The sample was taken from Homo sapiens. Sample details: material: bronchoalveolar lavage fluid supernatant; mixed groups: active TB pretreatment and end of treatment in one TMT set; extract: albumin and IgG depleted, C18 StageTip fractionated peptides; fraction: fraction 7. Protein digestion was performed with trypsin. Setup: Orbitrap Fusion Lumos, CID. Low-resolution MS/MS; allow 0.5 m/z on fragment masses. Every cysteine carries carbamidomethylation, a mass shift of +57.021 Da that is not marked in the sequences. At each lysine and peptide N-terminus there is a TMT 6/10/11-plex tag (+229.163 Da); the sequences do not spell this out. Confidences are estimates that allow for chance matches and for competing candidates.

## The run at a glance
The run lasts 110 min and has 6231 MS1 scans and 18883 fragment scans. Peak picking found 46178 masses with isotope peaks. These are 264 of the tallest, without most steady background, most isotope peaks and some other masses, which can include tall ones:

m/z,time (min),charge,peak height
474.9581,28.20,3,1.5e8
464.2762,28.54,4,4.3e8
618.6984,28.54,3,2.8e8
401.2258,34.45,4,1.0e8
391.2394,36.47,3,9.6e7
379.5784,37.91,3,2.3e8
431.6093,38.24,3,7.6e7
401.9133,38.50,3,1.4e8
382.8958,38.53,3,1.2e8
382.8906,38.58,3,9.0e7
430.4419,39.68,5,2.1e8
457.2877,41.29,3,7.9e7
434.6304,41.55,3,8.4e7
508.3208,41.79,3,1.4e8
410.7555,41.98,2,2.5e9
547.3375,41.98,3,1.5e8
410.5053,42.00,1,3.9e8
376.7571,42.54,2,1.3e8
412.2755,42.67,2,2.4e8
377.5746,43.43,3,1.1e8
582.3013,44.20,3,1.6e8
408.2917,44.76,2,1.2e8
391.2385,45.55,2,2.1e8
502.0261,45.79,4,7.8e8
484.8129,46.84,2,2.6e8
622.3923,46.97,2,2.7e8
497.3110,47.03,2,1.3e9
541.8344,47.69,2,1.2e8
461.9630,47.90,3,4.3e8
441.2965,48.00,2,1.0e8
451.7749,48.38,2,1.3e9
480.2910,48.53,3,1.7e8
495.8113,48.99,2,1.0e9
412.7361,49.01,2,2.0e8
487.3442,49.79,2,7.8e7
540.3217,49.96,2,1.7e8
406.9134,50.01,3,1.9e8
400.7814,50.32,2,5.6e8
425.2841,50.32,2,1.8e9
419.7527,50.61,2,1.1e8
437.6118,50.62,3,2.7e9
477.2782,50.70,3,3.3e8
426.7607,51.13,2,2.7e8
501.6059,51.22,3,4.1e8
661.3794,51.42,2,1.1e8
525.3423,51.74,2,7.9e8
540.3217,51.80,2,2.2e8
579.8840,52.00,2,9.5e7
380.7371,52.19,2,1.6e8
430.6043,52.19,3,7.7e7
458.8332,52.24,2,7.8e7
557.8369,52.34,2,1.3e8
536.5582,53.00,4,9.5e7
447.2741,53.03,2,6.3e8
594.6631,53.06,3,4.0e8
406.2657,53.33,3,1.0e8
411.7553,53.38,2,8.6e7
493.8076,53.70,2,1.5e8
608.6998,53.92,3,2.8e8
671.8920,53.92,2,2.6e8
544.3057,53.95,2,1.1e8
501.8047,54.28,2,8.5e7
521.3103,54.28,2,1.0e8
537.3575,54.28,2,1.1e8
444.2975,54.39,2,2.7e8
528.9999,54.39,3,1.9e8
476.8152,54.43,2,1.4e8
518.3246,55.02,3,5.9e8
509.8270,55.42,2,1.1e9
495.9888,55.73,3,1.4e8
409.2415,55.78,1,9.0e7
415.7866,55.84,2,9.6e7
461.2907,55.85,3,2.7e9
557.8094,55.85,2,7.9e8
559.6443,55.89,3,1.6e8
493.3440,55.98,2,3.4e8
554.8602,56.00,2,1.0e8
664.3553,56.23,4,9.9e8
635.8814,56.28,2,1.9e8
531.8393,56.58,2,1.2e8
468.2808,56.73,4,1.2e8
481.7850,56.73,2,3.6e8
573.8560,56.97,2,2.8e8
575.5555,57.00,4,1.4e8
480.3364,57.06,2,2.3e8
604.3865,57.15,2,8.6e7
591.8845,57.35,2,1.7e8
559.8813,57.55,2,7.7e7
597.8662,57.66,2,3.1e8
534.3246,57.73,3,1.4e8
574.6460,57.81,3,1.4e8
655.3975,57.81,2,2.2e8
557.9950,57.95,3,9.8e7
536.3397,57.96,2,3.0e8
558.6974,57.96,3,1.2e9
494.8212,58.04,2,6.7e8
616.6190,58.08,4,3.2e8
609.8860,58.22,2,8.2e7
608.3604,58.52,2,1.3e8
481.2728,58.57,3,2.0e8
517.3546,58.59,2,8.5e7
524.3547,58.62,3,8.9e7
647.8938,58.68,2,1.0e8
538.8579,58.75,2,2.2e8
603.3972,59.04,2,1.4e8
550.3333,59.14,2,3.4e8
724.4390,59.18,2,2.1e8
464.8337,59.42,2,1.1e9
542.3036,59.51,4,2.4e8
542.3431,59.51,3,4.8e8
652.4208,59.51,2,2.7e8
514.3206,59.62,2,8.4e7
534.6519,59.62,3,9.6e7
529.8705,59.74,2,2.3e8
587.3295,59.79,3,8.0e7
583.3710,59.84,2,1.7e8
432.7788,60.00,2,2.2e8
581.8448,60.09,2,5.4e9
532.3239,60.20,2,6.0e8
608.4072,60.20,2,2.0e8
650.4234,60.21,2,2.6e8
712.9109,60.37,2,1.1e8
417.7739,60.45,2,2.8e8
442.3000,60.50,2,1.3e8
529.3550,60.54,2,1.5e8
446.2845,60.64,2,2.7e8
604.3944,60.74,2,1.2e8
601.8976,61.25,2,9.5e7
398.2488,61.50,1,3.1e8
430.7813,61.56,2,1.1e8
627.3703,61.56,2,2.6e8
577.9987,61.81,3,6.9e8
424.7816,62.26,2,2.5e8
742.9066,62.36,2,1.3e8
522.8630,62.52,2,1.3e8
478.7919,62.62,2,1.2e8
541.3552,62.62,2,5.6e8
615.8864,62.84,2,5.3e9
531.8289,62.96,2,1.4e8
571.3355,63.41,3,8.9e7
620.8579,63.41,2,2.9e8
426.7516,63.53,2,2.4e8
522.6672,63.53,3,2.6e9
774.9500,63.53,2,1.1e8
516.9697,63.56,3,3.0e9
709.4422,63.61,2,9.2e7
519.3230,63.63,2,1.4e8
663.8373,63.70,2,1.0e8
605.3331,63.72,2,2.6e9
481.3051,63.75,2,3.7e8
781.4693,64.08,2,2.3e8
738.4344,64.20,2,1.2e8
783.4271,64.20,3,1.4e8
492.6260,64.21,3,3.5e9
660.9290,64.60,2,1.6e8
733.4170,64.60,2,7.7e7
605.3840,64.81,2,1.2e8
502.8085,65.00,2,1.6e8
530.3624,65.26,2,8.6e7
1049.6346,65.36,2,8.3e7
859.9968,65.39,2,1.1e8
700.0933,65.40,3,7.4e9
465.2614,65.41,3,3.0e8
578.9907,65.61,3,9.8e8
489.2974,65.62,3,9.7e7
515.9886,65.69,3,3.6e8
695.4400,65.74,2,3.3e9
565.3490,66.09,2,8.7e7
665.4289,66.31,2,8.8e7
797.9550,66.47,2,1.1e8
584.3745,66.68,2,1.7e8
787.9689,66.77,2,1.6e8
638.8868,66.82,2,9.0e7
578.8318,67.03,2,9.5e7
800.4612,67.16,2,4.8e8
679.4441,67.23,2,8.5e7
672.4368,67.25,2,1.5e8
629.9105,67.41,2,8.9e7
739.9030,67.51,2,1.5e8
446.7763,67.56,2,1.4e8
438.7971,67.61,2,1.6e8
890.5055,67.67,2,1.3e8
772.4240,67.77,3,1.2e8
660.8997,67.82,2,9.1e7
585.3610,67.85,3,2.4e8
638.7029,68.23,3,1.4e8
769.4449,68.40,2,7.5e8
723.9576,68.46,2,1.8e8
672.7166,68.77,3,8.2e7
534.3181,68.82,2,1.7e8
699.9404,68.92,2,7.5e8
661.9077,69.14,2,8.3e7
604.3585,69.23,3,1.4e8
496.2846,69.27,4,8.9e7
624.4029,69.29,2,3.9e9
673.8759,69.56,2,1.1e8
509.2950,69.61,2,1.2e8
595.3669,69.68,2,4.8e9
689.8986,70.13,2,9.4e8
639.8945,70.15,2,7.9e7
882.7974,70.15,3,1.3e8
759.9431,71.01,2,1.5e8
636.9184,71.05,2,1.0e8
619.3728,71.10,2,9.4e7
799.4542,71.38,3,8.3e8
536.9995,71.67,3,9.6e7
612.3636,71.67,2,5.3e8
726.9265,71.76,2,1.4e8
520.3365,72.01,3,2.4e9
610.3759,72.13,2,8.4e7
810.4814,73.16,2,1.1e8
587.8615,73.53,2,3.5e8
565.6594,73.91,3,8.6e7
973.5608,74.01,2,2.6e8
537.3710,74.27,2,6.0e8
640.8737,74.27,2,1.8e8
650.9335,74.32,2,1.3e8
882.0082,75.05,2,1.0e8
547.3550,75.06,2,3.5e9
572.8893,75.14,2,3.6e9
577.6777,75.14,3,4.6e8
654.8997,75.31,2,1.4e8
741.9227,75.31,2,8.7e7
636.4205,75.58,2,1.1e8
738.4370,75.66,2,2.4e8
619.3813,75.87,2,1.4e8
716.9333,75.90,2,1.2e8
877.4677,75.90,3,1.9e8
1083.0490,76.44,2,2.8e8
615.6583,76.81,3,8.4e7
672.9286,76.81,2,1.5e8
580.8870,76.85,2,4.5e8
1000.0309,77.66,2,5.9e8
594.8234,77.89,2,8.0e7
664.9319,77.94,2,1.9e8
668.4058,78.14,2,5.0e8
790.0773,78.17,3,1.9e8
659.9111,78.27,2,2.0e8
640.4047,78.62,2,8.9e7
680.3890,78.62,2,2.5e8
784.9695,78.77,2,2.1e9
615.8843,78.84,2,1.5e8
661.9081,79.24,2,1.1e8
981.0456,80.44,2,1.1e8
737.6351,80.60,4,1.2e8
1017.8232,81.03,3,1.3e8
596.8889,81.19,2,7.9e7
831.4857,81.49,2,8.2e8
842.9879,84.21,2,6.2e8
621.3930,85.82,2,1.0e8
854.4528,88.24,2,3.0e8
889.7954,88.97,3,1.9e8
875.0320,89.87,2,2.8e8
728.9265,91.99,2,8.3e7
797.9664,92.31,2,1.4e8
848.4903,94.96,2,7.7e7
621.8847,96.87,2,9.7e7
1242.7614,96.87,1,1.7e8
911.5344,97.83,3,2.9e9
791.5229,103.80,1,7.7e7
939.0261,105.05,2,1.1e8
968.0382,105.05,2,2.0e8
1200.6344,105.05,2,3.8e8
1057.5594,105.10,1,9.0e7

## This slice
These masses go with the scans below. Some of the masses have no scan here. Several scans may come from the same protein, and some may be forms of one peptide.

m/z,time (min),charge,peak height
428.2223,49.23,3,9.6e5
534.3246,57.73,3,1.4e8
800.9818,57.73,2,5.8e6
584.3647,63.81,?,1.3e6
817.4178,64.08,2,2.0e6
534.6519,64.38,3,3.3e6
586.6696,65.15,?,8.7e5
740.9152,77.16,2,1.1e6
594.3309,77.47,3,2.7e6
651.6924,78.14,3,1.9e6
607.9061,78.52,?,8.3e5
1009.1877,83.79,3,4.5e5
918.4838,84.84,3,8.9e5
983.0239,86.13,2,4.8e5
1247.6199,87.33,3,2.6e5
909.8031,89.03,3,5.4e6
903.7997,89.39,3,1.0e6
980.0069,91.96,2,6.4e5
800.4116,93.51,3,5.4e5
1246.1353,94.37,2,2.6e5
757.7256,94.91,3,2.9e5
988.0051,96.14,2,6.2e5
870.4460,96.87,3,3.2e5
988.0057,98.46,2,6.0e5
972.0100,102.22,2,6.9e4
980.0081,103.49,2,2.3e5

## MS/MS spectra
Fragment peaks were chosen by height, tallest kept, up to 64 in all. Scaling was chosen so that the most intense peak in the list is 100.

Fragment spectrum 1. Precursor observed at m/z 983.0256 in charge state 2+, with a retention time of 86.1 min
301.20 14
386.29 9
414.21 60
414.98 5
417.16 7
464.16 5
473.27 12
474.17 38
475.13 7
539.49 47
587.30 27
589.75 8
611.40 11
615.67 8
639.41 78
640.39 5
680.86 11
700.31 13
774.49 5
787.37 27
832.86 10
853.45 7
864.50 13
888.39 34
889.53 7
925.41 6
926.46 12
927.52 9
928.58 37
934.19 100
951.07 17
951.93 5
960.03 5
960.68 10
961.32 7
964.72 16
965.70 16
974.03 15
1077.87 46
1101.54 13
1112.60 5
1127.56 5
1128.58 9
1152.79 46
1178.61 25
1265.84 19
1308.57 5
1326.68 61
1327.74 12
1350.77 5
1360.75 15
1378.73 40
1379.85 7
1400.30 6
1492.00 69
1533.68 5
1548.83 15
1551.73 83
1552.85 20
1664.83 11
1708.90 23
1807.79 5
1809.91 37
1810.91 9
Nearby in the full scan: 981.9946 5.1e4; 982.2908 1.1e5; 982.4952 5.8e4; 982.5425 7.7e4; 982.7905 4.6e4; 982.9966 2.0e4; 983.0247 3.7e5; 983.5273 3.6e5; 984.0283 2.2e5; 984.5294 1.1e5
Sequences that fit:
1) ALPQPQNVTSLLGCTH (0.99)
Interpreted peaks: 301.20 (b1), 386.29 (a2), 414.21 (b2), 417.16 (y3), 474.17 (y4), 475.13 (y4 M+1), 587.30 (y5), 611.40 (a4), 615.67 (y11^2+), 639.41 (b4), 640.39 (b4 M+1), 700.31 (y6), 787.37 (y7), 832.86 (y15^2+), 864.50 (b6), 888.39 (y8), 889.53 (y8 M+1), 974.03 (precursor-18^2+), 1101.54 (y10), 1178.61 (b9), 1265.84 (b10), 1308.57 (y12-18), 1326.68 (y12), 1327.74 (y12 M+1), 1350.77 (a11), 1360.75 (b11-18), 1378.73 (b11), 1379.85 (b11 M+1), 1492.00 (b12), 1533.68 (y14-18), 1548.83 (b13), 1551.73 (y14), 1552.85 (y14 M+1), 1664.83 (y15), 1708.90 (b14), 1809.91 (b15), 1810.91 (b15 M+1)

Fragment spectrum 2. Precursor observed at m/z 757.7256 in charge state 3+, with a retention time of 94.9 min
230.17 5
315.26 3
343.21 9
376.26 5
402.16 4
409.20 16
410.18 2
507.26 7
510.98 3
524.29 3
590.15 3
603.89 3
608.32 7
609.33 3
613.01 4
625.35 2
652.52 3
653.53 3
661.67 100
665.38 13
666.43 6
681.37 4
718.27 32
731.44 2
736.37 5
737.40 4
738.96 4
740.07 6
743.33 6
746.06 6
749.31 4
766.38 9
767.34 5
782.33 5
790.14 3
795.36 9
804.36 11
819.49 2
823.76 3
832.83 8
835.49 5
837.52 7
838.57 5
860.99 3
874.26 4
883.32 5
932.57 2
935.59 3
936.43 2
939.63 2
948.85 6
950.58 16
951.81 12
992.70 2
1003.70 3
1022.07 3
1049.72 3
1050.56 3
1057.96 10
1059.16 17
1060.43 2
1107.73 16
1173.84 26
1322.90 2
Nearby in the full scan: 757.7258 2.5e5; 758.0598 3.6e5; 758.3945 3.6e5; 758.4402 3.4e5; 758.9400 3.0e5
Sequences that fit:
1) GDREWFWDLATGTMK (0.99)
Interpreted peaks: 376.26 (y1), 402.16 (b2), 507.26 (y2), 603.89 (b7^2+), 608.32 (y3), 609.33 (y3 M+1), 661.67 (b8^2+), 665.38 (y4), 666.43 (y4 M+1), 718.27 (b9^2+), 766.38 (y5), 767.34 (y5 M+1), 795.36 (b11-17^2+ or b11-18^2+), 804.36 (b11^2+), 819.49 (y6-18), 837.52 (y6), 932.57 (y7-18), 935.59 (y13^2+), 950.58 (y7)

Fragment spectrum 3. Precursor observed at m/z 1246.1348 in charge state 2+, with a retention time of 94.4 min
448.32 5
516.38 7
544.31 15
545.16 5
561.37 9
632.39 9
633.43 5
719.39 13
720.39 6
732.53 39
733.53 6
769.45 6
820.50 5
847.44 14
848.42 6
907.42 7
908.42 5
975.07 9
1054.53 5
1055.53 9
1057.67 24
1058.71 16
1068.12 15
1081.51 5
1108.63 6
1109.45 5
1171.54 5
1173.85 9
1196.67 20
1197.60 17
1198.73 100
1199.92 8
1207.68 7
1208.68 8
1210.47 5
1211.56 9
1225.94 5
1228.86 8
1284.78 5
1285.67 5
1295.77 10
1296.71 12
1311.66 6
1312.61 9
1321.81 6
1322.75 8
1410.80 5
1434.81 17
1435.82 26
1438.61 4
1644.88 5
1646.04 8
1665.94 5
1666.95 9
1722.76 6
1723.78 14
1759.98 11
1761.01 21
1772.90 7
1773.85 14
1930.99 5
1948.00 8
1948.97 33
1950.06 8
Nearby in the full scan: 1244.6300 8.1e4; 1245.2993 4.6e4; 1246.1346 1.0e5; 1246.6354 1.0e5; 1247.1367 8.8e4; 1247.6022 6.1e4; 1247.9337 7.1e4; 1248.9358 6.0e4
Sequences that fit:
1) QWPQGPSAVDAAFSWEEK (0.99)
Interpreted peaks: 516.38 (a2), 544.31 (b2), 545.16 (b2 M+1), 732.53 (y11-18^2+), 769.45 (b4), 820.50 (y4), 907.42 (y5), 908.42 (y5 M+1), 1054.53 (y6), 1081.51 (b8), 1108.63 (y7-17), 1109.45 (y7-17 M+1), 1196.67 (y8), 1197.60 (y8 M+1), 1295.77 (b10), 1311.66 (y9), 1410.80 (y10), 1665.94 (y13), 1722.76 (y14), 1930.99 (y16-17), 1948.00 (y16)

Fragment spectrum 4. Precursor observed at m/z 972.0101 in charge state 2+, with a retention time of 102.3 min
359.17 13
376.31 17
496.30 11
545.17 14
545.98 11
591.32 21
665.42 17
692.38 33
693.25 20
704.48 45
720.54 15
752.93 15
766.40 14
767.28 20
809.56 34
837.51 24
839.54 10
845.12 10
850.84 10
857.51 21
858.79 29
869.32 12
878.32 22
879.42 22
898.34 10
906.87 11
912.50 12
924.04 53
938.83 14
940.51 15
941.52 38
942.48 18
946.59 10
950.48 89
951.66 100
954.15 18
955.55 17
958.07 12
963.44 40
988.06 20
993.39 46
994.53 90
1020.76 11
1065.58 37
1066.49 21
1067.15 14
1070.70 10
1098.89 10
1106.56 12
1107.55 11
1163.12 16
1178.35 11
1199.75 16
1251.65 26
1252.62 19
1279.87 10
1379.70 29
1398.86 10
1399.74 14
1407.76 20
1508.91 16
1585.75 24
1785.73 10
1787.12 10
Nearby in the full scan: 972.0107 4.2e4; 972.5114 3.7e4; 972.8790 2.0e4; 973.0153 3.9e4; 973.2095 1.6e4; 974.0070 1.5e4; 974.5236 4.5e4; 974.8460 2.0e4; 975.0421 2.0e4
Compared with scan 2, the neutral mass is about 328.15 Da lighter. Recurring here: scan 2's y1, y4, y5, y6 and y7.
Sequences that fit:
1) EWFWDLATGTMK (0.99)
Interpreted peaks: 359.17 (b1), 376.31 (y1), 545.17 (b2), 591.32 (y3-17), 665.42 (y4), 692.38 (b3), 766.40 (y5), 837.51 (y6), 878.32 (b4), 950.48 (y7), 993.39 (b5), 1065.58 (y8), 1066.49 (y8 M+1), 1106.56 (b6), 1251.65 (y9), 1252.62 (y9 M+1), 1398.86 (y10)

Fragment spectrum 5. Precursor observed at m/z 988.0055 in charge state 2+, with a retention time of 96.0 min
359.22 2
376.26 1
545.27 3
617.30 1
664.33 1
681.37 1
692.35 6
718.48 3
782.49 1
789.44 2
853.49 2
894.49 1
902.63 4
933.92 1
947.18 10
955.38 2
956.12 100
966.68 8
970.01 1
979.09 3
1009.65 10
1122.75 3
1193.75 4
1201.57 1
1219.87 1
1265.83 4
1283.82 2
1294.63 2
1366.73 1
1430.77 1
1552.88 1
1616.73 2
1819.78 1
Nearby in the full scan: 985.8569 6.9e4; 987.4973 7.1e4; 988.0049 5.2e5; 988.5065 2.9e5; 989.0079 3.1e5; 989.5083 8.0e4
Sequences that fit:
1) EWFW[+15.9949]DLATGTM[+15.9949]K (0.90)
Interpreted peaks: 545.27 (b2), 681.37 (y4), 692.35 (b3), 782.49 (y5), 894.49 (b4), 966.68 (y7), 979.09 (precursor-18^2+), 1009.65 (b5), 1122.75 (b6), 1193.75 (b7), 1265.83 (y9-18), 1294.63 (b8)

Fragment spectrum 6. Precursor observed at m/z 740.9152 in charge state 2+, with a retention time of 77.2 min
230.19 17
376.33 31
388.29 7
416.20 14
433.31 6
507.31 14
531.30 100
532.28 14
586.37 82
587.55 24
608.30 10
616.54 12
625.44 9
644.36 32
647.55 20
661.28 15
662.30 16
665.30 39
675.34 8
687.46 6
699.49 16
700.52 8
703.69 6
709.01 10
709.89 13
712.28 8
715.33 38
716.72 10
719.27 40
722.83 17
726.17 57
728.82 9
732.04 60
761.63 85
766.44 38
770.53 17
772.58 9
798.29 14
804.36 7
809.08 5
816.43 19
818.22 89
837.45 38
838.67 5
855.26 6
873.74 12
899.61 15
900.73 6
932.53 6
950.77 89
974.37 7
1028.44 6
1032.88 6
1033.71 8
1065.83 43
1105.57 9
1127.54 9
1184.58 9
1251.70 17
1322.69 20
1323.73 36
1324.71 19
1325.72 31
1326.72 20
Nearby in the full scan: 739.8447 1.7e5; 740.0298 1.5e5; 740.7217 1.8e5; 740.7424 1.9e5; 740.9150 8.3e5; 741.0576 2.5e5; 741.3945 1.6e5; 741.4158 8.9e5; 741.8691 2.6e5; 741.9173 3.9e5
Relative to scan 4, the neutral mass is about 462.19 Da lighter. The peaks in common include scan 4's y1, y4, y5 and y6. Shifted by that mass: scan 4's b4 to 416.20 (b1 here), b5 to 531.30 (b2 here), b6 to 644.36 (b3 here).
Sequences that fit:
1) WDLATGTMK (0.99)
Interpreted peaks: 376.33 (y1), 388.29 (a1), 416.20 (b1), 507.31 (y2), 531.30 (b2), 532.28 (b2 M+1), 608.30 (y3), 644.36 (b3), 665.30 (y4), 687.46 (a4), 715.33 (b4), 732.04 (precursor-18^2+), 766.44 (y5), 816.43 (b5), 837.45 (y6), 932.53 (y7-18), 974.37 (b7), 1105.57 (b8)

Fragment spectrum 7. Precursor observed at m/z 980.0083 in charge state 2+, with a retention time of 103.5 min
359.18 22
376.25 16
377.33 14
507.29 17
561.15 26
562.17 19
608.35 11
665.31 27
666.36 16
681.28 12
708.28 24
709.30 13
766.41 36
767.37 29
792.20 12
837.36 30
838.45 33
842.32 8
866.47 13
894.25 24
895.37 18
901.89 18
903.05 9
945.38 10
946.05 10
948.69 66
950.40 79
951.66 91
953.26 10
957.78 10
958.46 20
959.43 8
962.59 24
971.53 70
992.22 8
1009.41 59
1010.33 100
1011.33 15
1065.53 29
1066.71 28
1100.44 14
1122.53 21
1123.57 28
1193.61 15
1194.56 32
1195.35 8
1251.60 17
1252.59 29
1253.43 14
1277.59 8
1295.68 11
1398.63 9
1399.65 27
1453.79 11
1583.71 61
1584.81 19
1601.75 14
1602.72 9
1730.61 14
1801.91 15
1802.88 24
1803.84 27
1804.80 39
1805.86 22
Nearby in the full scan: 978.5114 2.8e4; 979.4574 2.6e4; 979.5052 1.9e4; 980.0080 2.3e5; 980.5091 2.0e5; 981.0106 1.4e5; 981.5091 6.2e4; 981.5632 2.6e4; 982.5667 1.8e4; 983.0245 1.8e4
Relative to scan 5, the neutral mass is about 15.99 Da lighter. Recurring here: scan 5's b4, b5, b6 and b7. Shifted by that mass: that scan's y4 to 665.31, y5 to 766.41, y7 to 950.40.
Sequences that fit:
1) EW[+15.9949]FWDLATGTMK (0.75)
Interpreted peaks: 359.18 (b1), 376.25 (y1), 507.29 (y2), 561.15 (b2), 608.35 (y3), 665.31 (y4), 708.28 (b3), 709.30 (b3 M+1), 766.41 (y5), 837.36 (y6), 894.25 (b4), 950.40 (y7), 1009.41 (b5), 1065.53 (y8), 1122.53 (b6), 1193.61 (b7), 1251.60 (y9), 1398.63 (y10), 1583.71 (b11), 1584.81 (b11 M+1)

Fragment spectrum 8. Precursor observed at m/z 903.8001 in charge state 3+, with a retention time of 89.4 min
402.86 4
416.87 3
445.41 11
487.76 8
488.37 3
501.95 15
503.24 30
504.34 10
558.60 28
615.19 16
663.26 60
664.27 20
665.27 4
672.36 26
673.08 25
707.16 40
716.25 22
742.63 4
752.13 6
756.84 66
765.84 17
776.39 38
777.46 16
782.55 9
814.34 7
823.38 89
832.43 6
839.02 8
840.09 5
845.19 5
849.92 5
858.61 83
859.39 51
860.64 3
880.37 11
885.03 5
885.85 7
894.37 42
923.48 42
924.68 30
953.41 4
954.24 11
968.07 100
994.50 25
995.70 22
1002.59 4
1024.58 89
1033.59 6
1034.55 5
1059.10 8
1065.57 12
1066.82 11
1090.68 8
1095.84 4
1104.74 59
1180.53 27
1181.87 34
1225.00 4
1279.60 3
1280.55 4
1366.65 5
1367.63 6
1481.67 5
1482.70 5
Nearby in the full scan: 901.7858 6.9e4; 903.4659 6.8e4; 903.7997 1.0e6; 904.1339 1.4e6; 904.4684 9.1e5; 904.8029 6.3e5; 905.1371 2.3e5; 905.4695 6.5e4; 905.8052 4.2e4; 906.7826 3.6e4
Sequences that fit:
1) E[-18.0106]VGTPHGIILDSVDAAFICPGSSR (0.70)
2) EVGT[-18.0106]PHGIILDSVDAAFICPGSSR (0.15)
Interpreted peaks under the best match: 416.87 (b6^2+), 445.41 (b7^2+), 501.95 (b8^2+), 503.24 (y5), 504.34 (y5 M+1), 558.60 (b9^2+), 615.19 (b10^2+), 663.26 (y6), 664.27 (y6 M+1), 672.36 (b11^2+ or y19^3+), 707.16 (b12-18^2+), 716.25 (b12^2+), 765.84 (b13^2+), 776.39 (y7), 777.46 (y7 M+1), 823.38 (b14^2+), 832.43 (b6), 858.61 (b15^2+), 885.03 (b16-18^2+), 894.37 (b16^2+), 923.48 (y8), 994.50 (y9), 1002.59 (b8), 1065.57 (y10), 1180.53 (y11), 1279.60 (y12), 1366.65 (y13), 1367.63 (y13 M+1), 1481.67 (y14), 1482.70 (y14 M+1)

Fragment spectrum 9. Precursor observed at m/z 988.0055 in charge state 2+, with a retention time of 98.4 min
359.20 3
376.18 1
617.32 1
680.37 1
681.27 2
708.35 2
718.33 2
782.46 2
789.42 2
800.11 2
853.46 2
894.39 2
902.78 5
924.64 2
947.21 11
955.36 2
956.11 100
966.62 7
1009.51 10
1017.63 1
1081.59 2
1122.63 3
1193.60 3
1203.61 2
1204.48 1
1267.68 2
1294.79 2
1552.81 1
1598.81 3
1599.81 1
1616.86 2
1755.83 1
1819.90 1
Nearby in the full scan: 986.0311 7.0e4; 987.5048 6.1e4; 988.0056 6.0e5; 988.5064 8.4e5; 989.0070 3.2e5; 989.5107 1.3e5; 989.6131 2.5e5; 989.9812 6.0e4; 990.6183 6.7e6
Same precursor as scan 5, but 2 min later. A modification may sit on another residue here, which would move the fragments between the two sites. Recurring here: scan 5's b4, b5, b6, b7, y5 and y7.
Sequences that fit:
1) EW[+15.9949]FWDLATGTM[+15.9949]K (0.70)
Interpreted peaks: 359.20 (b1), 680.37 (a3), 708.35 (b3), 782.46 (y5), 894.39 (b4), 966.62 (y7), 1009.51 (b5), 1122.63 (b6), 1193.60 (b7), 1598.81 (y11-18)

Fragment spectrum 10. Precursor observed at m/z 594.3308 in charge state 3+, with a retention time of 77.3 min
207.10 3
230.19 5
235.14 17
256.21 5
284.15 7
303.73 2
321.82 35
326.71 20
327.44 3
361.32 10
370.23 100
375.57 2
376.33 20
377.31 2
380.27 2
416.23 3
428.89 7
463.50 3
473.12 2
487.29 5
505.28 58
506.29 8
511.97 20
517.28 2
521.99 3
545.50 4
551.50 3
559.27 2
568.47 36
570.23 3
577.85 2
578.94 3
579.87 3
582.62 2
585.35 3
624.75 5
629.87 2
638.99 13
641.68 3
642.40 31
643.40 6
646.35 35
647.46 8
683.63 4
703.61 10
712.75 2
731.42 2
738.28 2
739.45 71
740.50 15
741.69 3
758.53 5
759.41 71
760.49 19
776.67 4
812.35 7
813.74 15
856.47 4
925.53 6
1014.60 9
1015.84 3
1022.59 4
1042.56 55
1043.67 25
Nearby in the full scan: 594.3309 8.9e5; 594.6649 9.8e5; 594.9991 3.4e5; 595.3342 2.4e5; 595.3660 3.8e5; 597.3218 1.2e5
Sequences that fit:
1) WTELPWPHEK (0.99)
Interpreted peaks: 321.82 (y3^2+), 370.23 (y4^2+), 376.33 (y1), 377.31 (y1 M+1), 416.23 (b1), 428.89 (b5^2+), 463.50 (y5^2+), 487.29 (y2-18), 505.28 (y2), 506.29 (y2 M+1), 511.97 (y6^2+), 517.28 (b2), 521.99 (b6^2+), 568.47 (y7^2+), 638.99 (b8^2+), 642.40 (y3), 643.40 (y3 M+1), 646.35 (b3), 647.46 (b3 M+1), 683.63 (y9^2+), 703.61 (b9^2+), 739.45 (y4), 740.50 (y4 M+1), 759.41 (b4), 760.49 (b4 M+1), 856.47 (b5), 925.53 (y5), 1014.60 (a6), 1022.59 (y6), 1042.56 (b6), 1043.67 (b6 M+1)

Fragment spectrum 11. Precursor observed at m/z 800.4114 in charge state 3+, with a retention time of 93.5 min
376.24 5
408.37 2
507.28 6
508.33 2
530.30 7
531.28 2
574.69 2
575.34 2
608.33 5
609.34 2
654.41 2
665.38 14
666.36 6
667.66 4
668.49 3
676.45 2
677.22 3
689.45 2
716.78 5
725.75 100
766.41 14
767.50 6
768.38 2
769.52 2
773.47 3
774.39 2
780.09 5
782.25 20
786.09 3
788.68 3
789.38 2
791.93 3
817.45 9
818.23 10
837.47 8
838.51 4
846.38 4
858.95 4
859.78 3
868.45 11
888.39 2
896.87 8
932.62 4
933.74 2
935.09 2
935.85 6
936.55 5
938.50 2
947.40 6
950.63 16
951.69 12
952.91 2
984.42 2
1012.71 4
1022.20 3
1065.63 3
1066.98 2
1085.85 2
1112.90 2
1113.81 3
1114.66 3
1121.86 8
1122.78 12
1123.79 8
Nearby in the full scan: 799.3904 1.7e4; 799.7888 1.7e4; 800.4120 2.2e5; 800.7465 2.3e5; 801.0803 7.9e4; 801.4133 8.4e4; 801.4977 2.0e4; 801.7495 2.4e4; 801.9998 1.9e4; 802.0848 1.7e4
Compared with scan 2, the neutral mass is about 128.06 Da heavier. Shared peaks include scan 2's y1, y2, y3, y4, y5, y6 and y7. Shifted by that mass, divided by the ion's charge: that scan's b2 to 530.30 (b3 here), b8^2+ to 725.75 (b9^2+ here), b9^2+ to 782.25 (b10^2+ here).
Sequences that fit:
1) QGDREWFWDLATGTMK (0.99)
Interpreted peaks: 376.24 (y1), 507.28 (y2), 508.33 (y2 M+1), 530.30 (b3), 531.28 (b3 M+1), 608.33 (y3), 609.34 (y3 M+1), 665.38 (y4), 666.36 (y4 M+1), 725.75 (b9^2+), 766.41 (y5), 767.50 (y5 M+1), 782.25 (b10^2+), 817.45 (b11^2+), 837.47 (y6), 838.51 (y6 M+1), 932.62 (y7-18), 933.74 (y7-18 M+1), 950.63 (y7), 951.69 (y7 M+1), 1065.63 (y8)

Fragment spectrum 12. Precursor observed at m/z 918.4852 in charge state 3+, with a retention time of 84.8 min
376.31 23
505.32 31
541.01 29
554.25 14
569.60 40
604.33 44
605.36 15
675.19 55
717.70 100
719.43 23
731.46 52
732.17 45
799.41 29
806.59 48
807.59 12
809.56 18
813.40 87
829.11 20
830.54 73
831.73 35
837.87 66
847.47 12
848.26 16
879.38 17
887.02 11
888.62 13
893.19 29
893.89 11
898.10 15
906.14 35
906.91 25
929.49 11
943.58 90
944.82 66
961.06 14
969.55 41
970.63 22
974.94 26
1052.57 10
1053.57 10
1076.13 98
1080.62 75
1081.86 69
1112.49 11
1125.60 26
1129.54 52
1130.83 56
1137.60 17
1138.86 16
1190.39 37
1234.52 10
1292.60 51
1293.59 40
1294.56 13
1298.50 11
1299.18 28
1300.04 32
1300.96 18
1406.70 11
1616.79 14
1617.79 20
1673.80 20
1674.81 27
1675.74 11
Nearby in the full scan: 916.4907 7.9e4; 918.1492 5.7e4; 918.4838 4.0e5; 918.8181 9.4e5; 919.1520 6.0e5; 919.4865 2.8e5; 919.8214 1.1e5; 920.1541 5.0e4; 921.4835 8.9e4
Sequences that fit:
1) GPGLYLIHGPNLYCYSDVEK (0.99)
Interpreted peaks: 376.31 (y1), 505.32 (y2), 541.01 (b8^2+), 554.25 (b4), 569.60 (b9^2+), 604.33 (y3), 605.36 (y3 M+1), 675.19 (b11^2+), 719.43 (y4), 731.46 (b12^2+), 806.59 (y5), 807.59 (y5 M+1), 813.40 (b13^2+), 830.54 (b6), 831.73 (b6 M+1), 837.87 (y12^2+), 893.19 (b14^2+), 906.14 (y13^2+), 943.58 (b7), 969.55 (y6), 970.63 (y6 M+1), 974.94 (b15^2+), 1080.62 (b8), 1112.49 (y7-17), 1129.54 (y7), 1137.60 (b9), 1234.52 (y19^2+ or b10), 1292.60 (y8), 1293.59 (y8 M+1), 1616.79 (y11), 1673.80 (y12)

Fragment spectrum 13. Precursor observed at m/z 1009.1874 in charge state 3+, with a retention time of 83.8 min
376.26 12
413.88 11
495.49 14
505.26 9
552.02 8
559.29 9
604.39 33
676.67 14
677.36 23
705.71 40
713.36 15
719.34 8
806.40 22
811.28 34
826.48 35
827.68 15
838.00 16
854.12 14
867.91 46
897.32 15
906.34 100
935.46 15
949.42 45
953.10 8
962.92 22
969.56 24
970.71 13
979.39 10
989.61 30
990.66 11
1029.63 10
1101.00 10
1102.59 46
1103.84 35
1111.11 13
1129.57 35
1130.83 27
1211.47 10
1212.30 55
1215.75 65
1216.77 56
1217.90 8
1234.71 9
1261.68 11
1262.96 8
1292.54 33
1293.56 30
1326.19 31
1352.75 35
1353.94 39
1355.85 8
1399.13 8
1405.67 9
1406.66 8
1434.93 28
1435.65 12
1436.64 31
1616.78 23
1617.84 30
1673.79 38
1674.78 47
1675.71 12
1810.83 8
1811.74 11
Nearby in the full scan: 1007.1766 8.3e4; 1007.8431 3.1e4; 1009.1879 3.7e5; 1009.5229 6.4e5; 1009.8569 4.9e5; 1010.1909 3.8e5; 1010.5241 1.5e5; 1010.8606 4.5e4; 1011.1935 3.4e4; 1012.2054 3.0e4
Relative to scan 12, this peptide measures about 272.11 Da heavier. Recurring here: scan 12's y4, y5, y6, y7, y8, y11, y12 and y13^2+. Shifted by that mass, divided by the ion's charge: scan 12's b4 to 826.48 (b7 here), b6 to 1102.59 (b9 here), b7 to 1215.75 (b10 here), b8 to 1352.75 (b11 here), b8^2+ to 677.36 (b11^2+ here).
Sequences that fit:
1) SANGPGLYLIHGPNLYCYSDVEK (0.99)
Interpreted peaks: 376.26 (y1), 413.88 (b7^2+), 495.49 (b8^2+), 505.26 (y2), 552.02 (b9^2+), 559.29 (b4), 604.39 (y3), 677.36 (b11^2+), 705.71 (b12^2+), 713.36 (b6), 719.34 (y4), 806.40 (y5), 811.28 (b14^2+), 826.48 (b7), 827.68 (b7 M+1), 867.91 (b15^2+), 906.34 (y13^2+), 949.42 (b16^2+), 962.92 (y14^2+), 969.56 (y6), 970.71 (y6 M+1), 989.61 (b8), 990.66 (b8 M+1), 1101.00 (y16^2+), 1102.59 (b9), 1129.57 (y7), 1211.47 (b20^2+), 1215.75 (b10), 1216.77 (b10 M+1), 1262.96 (y20^2+), 1292.54 (y8), 1293.56 (y8 M+1), 1352.75 (b11), 1405.67 (y9), 1406.66 (y9 M+1), 1616.78 (y11), 1673.79 (y12), 1674.78 (y12 M+1), 1810.83 (y13), 1811.74 (y13 M+1)

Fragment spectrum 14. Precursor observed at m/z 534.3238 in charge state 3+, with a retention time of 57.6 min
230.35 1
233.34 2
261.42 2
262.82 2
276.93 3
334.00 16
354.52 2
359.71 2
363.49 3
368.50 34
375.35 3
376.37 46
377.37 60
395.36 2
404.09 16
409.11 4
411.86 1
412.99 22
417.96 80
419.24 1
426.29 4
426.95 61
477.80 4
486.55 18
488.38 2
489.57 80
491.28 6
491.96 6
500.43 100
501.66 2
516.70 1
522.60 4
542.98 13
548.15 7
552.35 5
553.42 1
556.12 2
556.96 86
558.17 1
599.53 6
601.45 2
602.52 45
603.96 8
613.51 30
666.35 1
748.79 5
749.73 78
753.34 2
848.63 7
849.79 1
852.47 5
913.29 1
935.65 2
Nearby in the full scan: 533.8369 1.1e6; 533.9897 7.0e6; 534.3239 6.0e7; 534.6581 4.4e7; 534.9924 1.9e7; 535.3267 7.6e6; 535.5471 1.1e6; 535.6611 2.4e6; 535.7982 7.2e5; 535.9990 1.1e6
Sequences that fit:
1) QGHNSVFLIK (0.99)
Interpreted peaks: 276.93 (b3^2+), 334.00 (b4^2+), 368.50 (b5-18^2+), 375.35 (y4^2+), 376.37 (y1), 377.37 (b5^2+), 417.96 (b6-18^2+), 426.95 (b6^2+), 489.57 (y2), 491.28 (b7-18^2+), 500.43 (b7^2+), 552.35 (b3), 553.42 (b3 M+1), 556.96 (b8^2+), 602.52 (y3), 613.51 (b9^2+ or y9-18^2+), 749.73 (y4), 848.63 (y5), 849.79 (y5 M+1), 852.47 (b6), 935.65 (y6)

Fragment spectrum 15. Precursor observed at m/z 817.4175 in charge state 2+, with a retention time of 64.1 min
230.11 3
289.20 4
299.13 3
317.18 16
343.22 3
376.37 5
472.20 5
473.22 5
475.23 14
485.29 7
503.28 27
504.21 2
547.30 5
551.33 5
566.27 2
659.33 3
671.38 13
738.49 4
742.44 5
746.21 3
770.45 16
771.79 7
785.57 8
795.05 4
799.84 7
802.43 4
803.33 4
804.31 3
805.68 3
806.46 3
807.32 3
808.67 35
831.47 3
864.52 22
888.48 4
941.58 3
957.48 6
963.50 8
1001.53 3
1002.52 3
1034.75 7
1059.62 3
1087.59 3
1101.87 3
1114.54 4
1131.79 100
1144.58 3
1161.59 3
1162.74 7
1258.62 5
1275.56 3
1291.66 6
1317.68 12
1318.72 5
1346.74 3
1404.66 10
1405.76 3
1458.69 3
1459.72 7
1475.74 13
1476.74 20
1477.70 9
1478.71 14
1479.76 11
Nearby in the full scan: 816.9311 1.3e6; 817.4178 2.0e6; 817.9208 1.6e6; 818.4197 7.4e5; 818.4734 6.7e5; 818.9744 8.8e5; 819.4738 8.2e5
Sequences that fit:
1) SWPAVGNCSSALR (0.99)
Interpreted peaks: 289.20 (a1), 317.18 (b1), 475.23 (a2), 485.29 (b2-18), 503.28 (b2), 504.21 (b2 M+1), 566.27 (y11^2+), 659.33 (y12^2+), 671.38 (b4), 742.44 (a5), 770.45 (b5), 808.67 (precursor-18^2+), 864.52 (y8), 941.58 (b7), 963.50 (y9), 1114.54 (y11-17), 1131.79 (y11), 1258.62 (b10-17), 1275.56 (b10), 1317.68 (y12), 1346.74 (b11), 1459.72 (b12)

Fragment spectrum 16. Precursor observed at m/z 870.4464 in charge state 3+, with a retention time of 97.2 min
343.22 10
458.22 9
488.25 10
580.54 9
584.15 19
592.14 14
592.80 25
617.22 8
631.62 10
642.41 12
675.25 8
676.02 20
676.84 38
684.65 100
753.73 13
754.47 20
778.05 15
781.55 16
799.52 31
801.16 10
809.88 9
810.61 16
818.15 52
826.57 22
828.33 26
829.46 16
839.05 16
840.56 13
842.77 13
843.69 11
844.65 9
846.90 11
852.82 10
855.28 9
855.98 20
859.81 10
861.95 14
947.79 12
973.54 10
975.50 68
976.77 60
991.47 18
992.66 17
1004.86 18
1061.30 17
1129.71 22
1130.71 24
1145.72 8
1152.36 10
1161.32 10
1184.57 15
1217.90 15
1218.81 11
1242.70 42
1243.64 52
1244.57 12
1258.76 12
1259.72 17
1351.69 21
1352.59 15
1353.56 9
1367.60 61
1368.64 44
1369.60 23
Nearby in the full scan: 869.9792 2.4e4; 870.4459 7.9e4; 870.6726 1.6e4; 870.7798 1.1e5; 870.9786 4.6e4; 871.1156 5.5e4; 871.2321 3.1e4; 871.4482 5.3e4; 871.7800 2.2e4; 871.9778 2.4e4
Sequences that fit: unknown

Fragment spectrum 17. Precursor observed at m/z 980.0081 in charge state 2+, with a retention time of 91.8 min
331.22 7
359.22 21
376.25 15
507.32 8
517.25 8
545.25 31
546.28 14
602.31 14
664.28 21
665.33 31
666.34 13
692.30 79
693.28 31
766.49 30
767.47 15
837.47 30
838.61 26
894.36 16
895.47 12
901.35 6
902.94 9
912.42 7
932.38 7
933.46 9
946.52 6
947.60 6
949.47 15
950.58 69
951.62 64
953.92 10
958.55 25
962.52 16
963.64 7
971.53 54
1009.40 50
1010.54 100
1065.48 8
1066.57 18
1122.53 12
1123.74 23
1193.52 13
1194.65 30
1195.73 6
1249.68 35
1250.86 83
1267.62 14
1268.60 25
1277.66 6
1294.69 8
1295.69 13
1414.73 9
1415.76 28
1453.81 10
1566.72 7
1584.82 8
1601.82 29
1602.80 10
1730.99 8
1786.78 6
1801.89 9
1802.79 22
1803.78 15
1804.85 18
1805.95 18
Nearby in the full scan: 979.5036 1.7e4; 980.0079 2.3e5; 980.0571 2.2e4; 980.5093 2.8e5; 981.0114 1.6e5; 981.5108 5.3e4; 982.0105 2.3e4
Against scan 5, this peptide measures about 15.99 Da lighter. Shared peaks include scan 5's b2, b3, b4, b5, b6, b7 and b8. Moved by the same mass: scan 5's y4 to 665.33, y5 to 766.49, y7 to 950.58.
Sequences that fit:
1) EWFW[+15.9949]DLATGTMK (0.90)
Interpreted peaks: 331.22 (a1), 359.22 (b1), 376.25 (y1), 507.32 (y2), 517.25 (a2), 545.25 (b2), 546.28 (b2 M+1), 664.28 (a3), 665.33 (y4), 666.34 (y4 M+1), 692.30 (b3), 693.28 (b3 M+1), 766.49 (y5), 767.47 (y5 M+1), 837.47 (y6), 894.36 (b4), 932.38 (y7-18), 933.46 (y7-17), 950.58 (y7), 1009.40 (b5), 1065.48 (y8), 1122.53 (b6), 1193.52 (b7), 1267.62 (y9), 1277.66 (b8-17), 1294.69 (b8), 1414.73 (y10), 1566.72 (b11-17)

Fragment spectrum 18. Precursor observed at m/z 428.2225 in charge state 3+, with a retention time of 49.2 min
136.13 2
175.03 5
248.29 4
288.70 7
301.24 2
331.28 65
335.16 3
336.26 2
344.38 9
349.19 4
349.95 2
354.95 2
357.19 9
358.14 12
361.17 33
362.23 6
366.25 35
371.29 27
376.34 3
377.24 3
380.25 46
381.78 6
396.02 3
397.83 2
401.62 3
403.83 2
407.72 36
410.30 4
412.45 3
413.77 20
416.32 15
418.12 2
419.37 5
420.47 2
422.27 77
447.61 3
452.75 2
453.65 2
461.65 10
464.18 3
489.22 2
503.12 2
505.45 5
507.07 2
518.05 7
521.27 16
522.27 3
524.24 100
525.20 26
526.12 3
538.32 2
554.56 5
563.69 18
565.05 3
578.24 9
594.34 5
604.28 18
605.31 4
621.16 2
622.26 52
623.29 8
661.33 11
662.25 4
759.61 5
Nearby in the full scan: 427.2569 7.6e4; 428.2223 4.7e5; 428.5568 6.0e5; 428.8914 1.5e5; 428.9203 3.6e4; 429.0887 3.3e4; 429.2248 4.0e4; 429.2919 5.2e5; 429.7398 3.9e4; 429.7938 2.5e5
Sequences that fit:
1) FSGTHYWR (0.99)
Interpreted peaks: 136.13 (immonium Y), 175.03 (y1), 331.28 (y4^2+), 349.19 (a1), 361.17 (y2), 362.23 (y2 M+1), 371.29 (b5-18^2+), 377.24 (b1), 380.25 (b5^2+), 381.78 (y5^2+), 410.30 (y6^2+), 422.27 (precursor-18^3+), 461.65 (b6^2+), 464.18 (b2), 521.27 (b3), 522.27 (b3 M+1), 524.24 (y3), 525.20 (y3 M+1), 604.28 (b4-18), 605.31 (b4-18 M+1), 622.26 (b4), 623.29 (b4 M+1), 661.33 (y4), 662.25 (y4 M+1)

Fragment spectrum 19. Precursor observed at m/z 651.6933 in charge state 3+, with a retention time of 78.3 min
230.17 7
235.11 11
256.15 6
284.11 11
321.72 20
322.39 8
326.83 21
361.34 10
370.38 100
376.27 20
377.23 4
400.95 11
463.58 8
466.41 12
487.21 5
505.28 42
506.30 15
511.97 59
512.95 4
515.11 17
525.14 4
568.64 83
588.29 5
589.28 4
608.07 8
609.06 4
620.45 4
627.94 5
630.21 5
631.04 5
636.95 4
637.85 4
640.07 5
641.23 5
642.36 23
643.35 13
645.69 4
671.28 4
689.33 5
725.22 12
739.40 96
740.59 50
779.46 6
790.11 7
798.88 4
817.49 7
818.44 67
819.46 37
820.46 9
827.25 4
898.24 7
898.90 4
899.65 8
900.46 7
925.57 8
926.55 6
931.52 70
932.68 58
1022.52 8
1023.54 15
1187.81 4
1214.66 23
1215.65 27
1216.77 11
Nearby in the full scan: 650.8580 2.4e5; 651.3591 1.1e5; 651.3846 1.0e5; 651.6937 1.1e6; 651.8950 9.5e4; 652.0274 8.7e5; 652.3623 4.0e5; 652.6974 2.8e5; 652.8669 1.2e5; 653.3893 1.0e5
Against scan 10, this peptide measures about 172.09 Da heavier. The peaks in common include scan 10's y3^2+, y4, y4^2+, y5, y5^2+, y6, y6^2+ and y7^2+. Moved by the same mass, divided by the ion's charge: that scan's b1 to 588.29 (b3 here), b2 to 689.33 (b4 here), b3 to 818.44 (b5 here), b4 to 931.52 (b6 here), b5^2+ to 515.11 (b7^2+ here).
Sequences that fit:
1) ATWTELPWPHEK (0.99)
Interpreted peaks: 321.72 (y3^2+), 370.38 (y4^2+), 376.27 (y1), 377.23 (y1 M+1), 463.58 (y5^2+), 466.41 (b6^2+), 487.21 (y2-18), 505.28 (y2), 506.30 (y2 M+1), 511.97 (y6^2+), 515.11 (b7^2+), 568.64 (y7^2+), 588.29 (b3), 608.07 (b8^2+), 642.36 (y3), 671.28 (b4-18), 689.33 (b4), 725.22 (b10^2+), 739.40 (y4), 740.59 (y4 M+1), 818.44 (b5), 819.46 (b5 M+1), 925.57 (y5), 926.55 (y5 M+1), 931.52 (b6), 1022.52 (y6), 1214.66 (b8)

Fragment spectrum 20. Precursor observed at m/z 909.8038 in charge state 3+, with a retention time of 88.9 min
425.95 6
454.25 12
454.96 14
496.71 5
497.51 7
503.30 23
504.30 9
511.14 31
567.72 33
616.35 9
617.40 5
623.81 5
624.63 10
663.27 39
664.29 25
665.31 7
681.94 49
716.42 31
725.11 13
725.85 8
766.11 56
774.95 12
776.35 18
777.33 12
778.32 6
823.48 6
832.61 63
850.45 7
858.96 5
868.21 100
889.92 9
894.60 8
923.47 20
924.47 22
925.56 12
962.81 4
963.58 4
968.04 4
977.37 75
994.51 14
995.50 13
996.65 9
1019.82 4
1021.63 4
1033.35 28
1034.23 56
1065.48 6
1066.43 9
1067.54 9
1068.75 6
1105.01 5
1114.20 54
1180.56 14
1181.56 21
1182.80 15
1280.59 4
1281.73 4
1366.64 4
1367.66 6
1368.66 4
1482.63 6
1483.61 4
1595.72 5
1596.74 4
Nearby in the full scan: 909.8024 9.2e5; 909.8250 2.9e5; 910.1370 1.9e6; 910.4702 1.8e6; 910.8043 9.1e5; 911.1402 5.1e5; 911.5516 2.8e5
Sequences that fit:
1) EVGTPHGIILDSVDAAFICPGSSR (0.99)
Interpreted peaks: 425.95 (b6^2+), 454.25 (b7^2+), 503.30 (y5), 504.30 (y5 M+1), 511.14 (b8^2+), 567.72 (b9^2+), 616.35 (b4), 623.81 (b10^2+), 663.27 (y6), 725.11 (b12^2+), 776.35 (y7), 777.33 (y7 M+1), 850.45 (b6), 923.47 (y8), 994.51 (y9), 1033.35 (b18^2+), 1065.48 (y10), 1180.56 (y11), 1366.64 (y13)

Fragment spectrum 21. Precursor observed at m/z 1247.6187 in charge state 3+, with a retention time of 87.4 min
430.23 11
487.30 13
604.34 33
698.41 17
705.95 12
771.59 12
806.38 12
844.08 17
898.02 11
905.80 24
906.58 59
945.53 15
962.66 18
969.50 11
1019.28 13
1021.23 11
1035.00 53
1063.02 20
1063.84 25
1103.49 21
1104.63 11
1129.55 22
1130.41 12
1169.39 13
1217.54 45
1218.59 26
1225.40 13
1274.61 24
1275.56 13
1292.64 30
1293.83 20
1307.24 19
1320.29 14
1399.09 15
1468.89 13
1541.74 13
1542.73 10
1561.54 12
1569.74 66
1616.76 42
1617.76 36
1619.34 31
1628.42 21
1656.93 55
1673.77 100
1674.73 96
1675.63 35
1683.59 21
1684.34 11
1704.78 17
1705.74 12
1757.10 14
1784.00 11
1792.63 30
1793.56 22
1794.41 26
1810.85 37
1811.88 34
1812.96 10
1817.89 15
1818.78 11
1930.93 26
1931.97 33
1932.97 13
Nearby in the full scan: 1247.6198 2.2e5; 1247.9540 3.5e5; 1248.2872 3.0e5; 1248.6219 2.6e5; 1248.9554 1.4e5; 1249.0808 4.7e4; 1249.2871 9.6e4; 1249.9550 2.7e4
Relative to scan 13, the neutral mass is about 715.29 Da heavier. The peaks in common include that scan's y5, y6, y7, y8, y11, y12, y13 and y14^2+. Shifted by that mass: that scan's b4 to 1274.61 (b11 here), b7 to 1541.74 (b14 here), b8 to 1704.78 (b15 here), b9 to 1817.89 (b16 here), b10 to 1930.93 (b17 here).
Sequences that fit:
1) SLGPNSCSANGPGLYLIHGPNLYCYSDVEK (0.99)
Interpreted peaks: 430.23 (b2), 487.30 (b3), 604.34 (y3), 698.41 (b5), 806.38 (y5), 844.08 (b15-18^2+), 945.53 (b7), 962.66 (y14^2+), 969.50 (y6), 1019.28 (y15^2+), 1035.00 (b18^2+), 1063.02 (b19^2+), 1103.49 (b9), 1104.63 (b9 M+1), 1129.55 (y7), 1130.41 (y7 M+1), 1217.54 (b10), 1218.59 (b10 M+1), 1225.40 (b22^2+ or y19-18^2+), 1274.61 (b11), 1292.64 (y8), 1293.83 (y8 M+1), 1399.09 (y23^2+), 1541.74 (b14), 1542.73 (b14 M+1), 1616.76 (y11), 1617.76 (y11 M+1), 1673.77 (y12), 1674.73 (y12 M+1), 1683.59 (b29^2+), 1704.78 (b15), 1705.74 (b15 M+1), 1810.85 (y13), 1811.88 (y13 M+1), 1817.89 (b16), 1818.78 (b16 M+1), 1930.93 (b17), 1931.97 (b17 M+1)

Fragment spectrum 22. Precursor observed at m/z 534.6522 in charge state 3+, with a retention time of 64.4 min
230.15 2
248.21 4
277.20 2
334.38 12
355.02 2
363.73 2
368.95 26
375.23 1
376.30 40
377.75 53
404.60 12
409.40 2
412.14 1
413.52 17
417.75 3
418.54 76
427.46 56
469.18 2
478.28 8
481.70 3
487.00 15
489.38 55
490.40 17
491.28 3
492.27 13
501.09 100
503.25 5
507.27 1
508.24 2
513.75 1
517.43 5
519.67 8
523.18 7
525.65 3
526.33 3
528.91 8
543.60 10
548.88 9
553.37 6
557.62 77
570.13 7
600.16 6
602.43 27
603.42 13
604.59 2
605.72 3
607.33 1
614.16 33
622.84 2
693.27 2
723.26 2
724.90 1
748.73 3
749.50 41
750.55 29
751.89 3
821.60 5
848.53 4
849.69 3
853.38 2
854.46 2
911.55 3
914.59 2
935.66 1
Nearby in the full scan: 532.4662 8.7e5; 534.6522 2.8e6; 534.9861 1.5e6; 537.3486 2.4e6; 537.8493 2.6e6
Against scan 14, the neutral mass is about 0.99 Da heavier. Recurring here: that scan's b4^2+, b5^2+, y1, y2, y3, y4 and y5.
Sequences that fit:
1) Q[+0.9840]GHNSVFLIK (0.70)
2) QGHN[+0.9840]SVFLIK (0.20)
Interpreted peaks under the best match: 334.38 (b4^2+), 368.95 (b5-18^2+), 376.30 (y1), 377.75 (b5^2+), 427.46 (b6^2+), 489.38 (y2), 490.40 (y2 M+1), 501.09 (b7^2+), 553.37 (b3), 557.62 (b8^2+), 602.43 (y3), 603.42 (y3 M+1), 614.16 (b9^2+), 749.50 (y4), 848.53 (y5)

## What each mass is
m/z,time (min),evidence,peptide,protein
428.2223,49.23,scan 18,FSGTHYWR,HPX
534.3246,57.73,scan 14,QGHNSVFLIK,HPX
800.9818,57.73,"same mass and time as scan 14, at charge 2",QGHNSVFLIK,HPX
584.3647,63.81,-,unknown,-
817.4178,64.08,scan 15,SWPAVGNCSSALR,HPX
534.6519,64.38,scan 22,Q[+0.9840]GHNSVFLIK (site uncertain),HPX
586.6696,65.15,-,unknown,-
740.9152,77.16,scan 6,WDLATGTMK,HPX
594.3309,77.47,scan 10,WTELPWPHEK,HPX
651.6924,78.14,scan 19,ATWTELPWPHEK,HPX
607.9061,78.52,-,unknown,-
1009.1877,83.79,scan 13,SANGPGLYLIHGPNLYCYSDVEK,HPX
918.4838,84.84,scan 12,GPGLYLIHGPNLYCYSDVEK,HPX
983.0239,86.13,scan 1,ALPQPQNVTSLLGCTH,HPX
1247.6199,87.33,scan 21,SLGPNSCSANGPGLYLIHGPNLYCYSDVEK,HPX
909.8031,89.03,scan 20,EVGTPHGIILDSVDAAFICPGSSR,HPX
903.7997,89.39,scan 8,E[-18.0106]VGTPHGIILDSVDAAFICPGSSR (site uncertain),HPX
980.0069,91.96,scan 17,EWFW[+15.9949]DLATGTMK,HPX
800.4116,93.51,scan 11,QGDREWFWDLATGTMK,HPX
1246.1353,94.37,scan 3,QWPQGPSAVDAAFSWEEK,HPX
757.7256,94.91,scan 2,GDREWFWDLATGTMK,HPX
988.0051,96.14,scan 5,EWFW[+15.9949]DLATGTM[+15.9949]K,HPX
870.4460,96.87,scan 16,unknown,-
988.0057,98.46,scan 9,EW[+15.9949]FWDLATGTM[+15.9949]K (uncertain),"HPX, if the peptide is right"
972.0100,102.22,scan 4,EWFWDLATGTMK,HPX
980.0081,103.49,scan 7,EW[+15.9949]FWDLATGTMK (uncertain),"HPX, if the peptide is right"

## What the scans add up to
- Scans 1, 2, 3, 4, 5, 6, 8, 10, 11, 12, 13, 14, 15, 17, 18, 19, 20, 21 and 22: 15 peptides of Hemopexin (HPX, P02790). These scans cover residues 103-112, 163-178, 181-193, 277-284, 300-317, 348-371, 391-402, 412-441 and 447-462 of its 462 residues. Scans 7 and 9 may belong here too.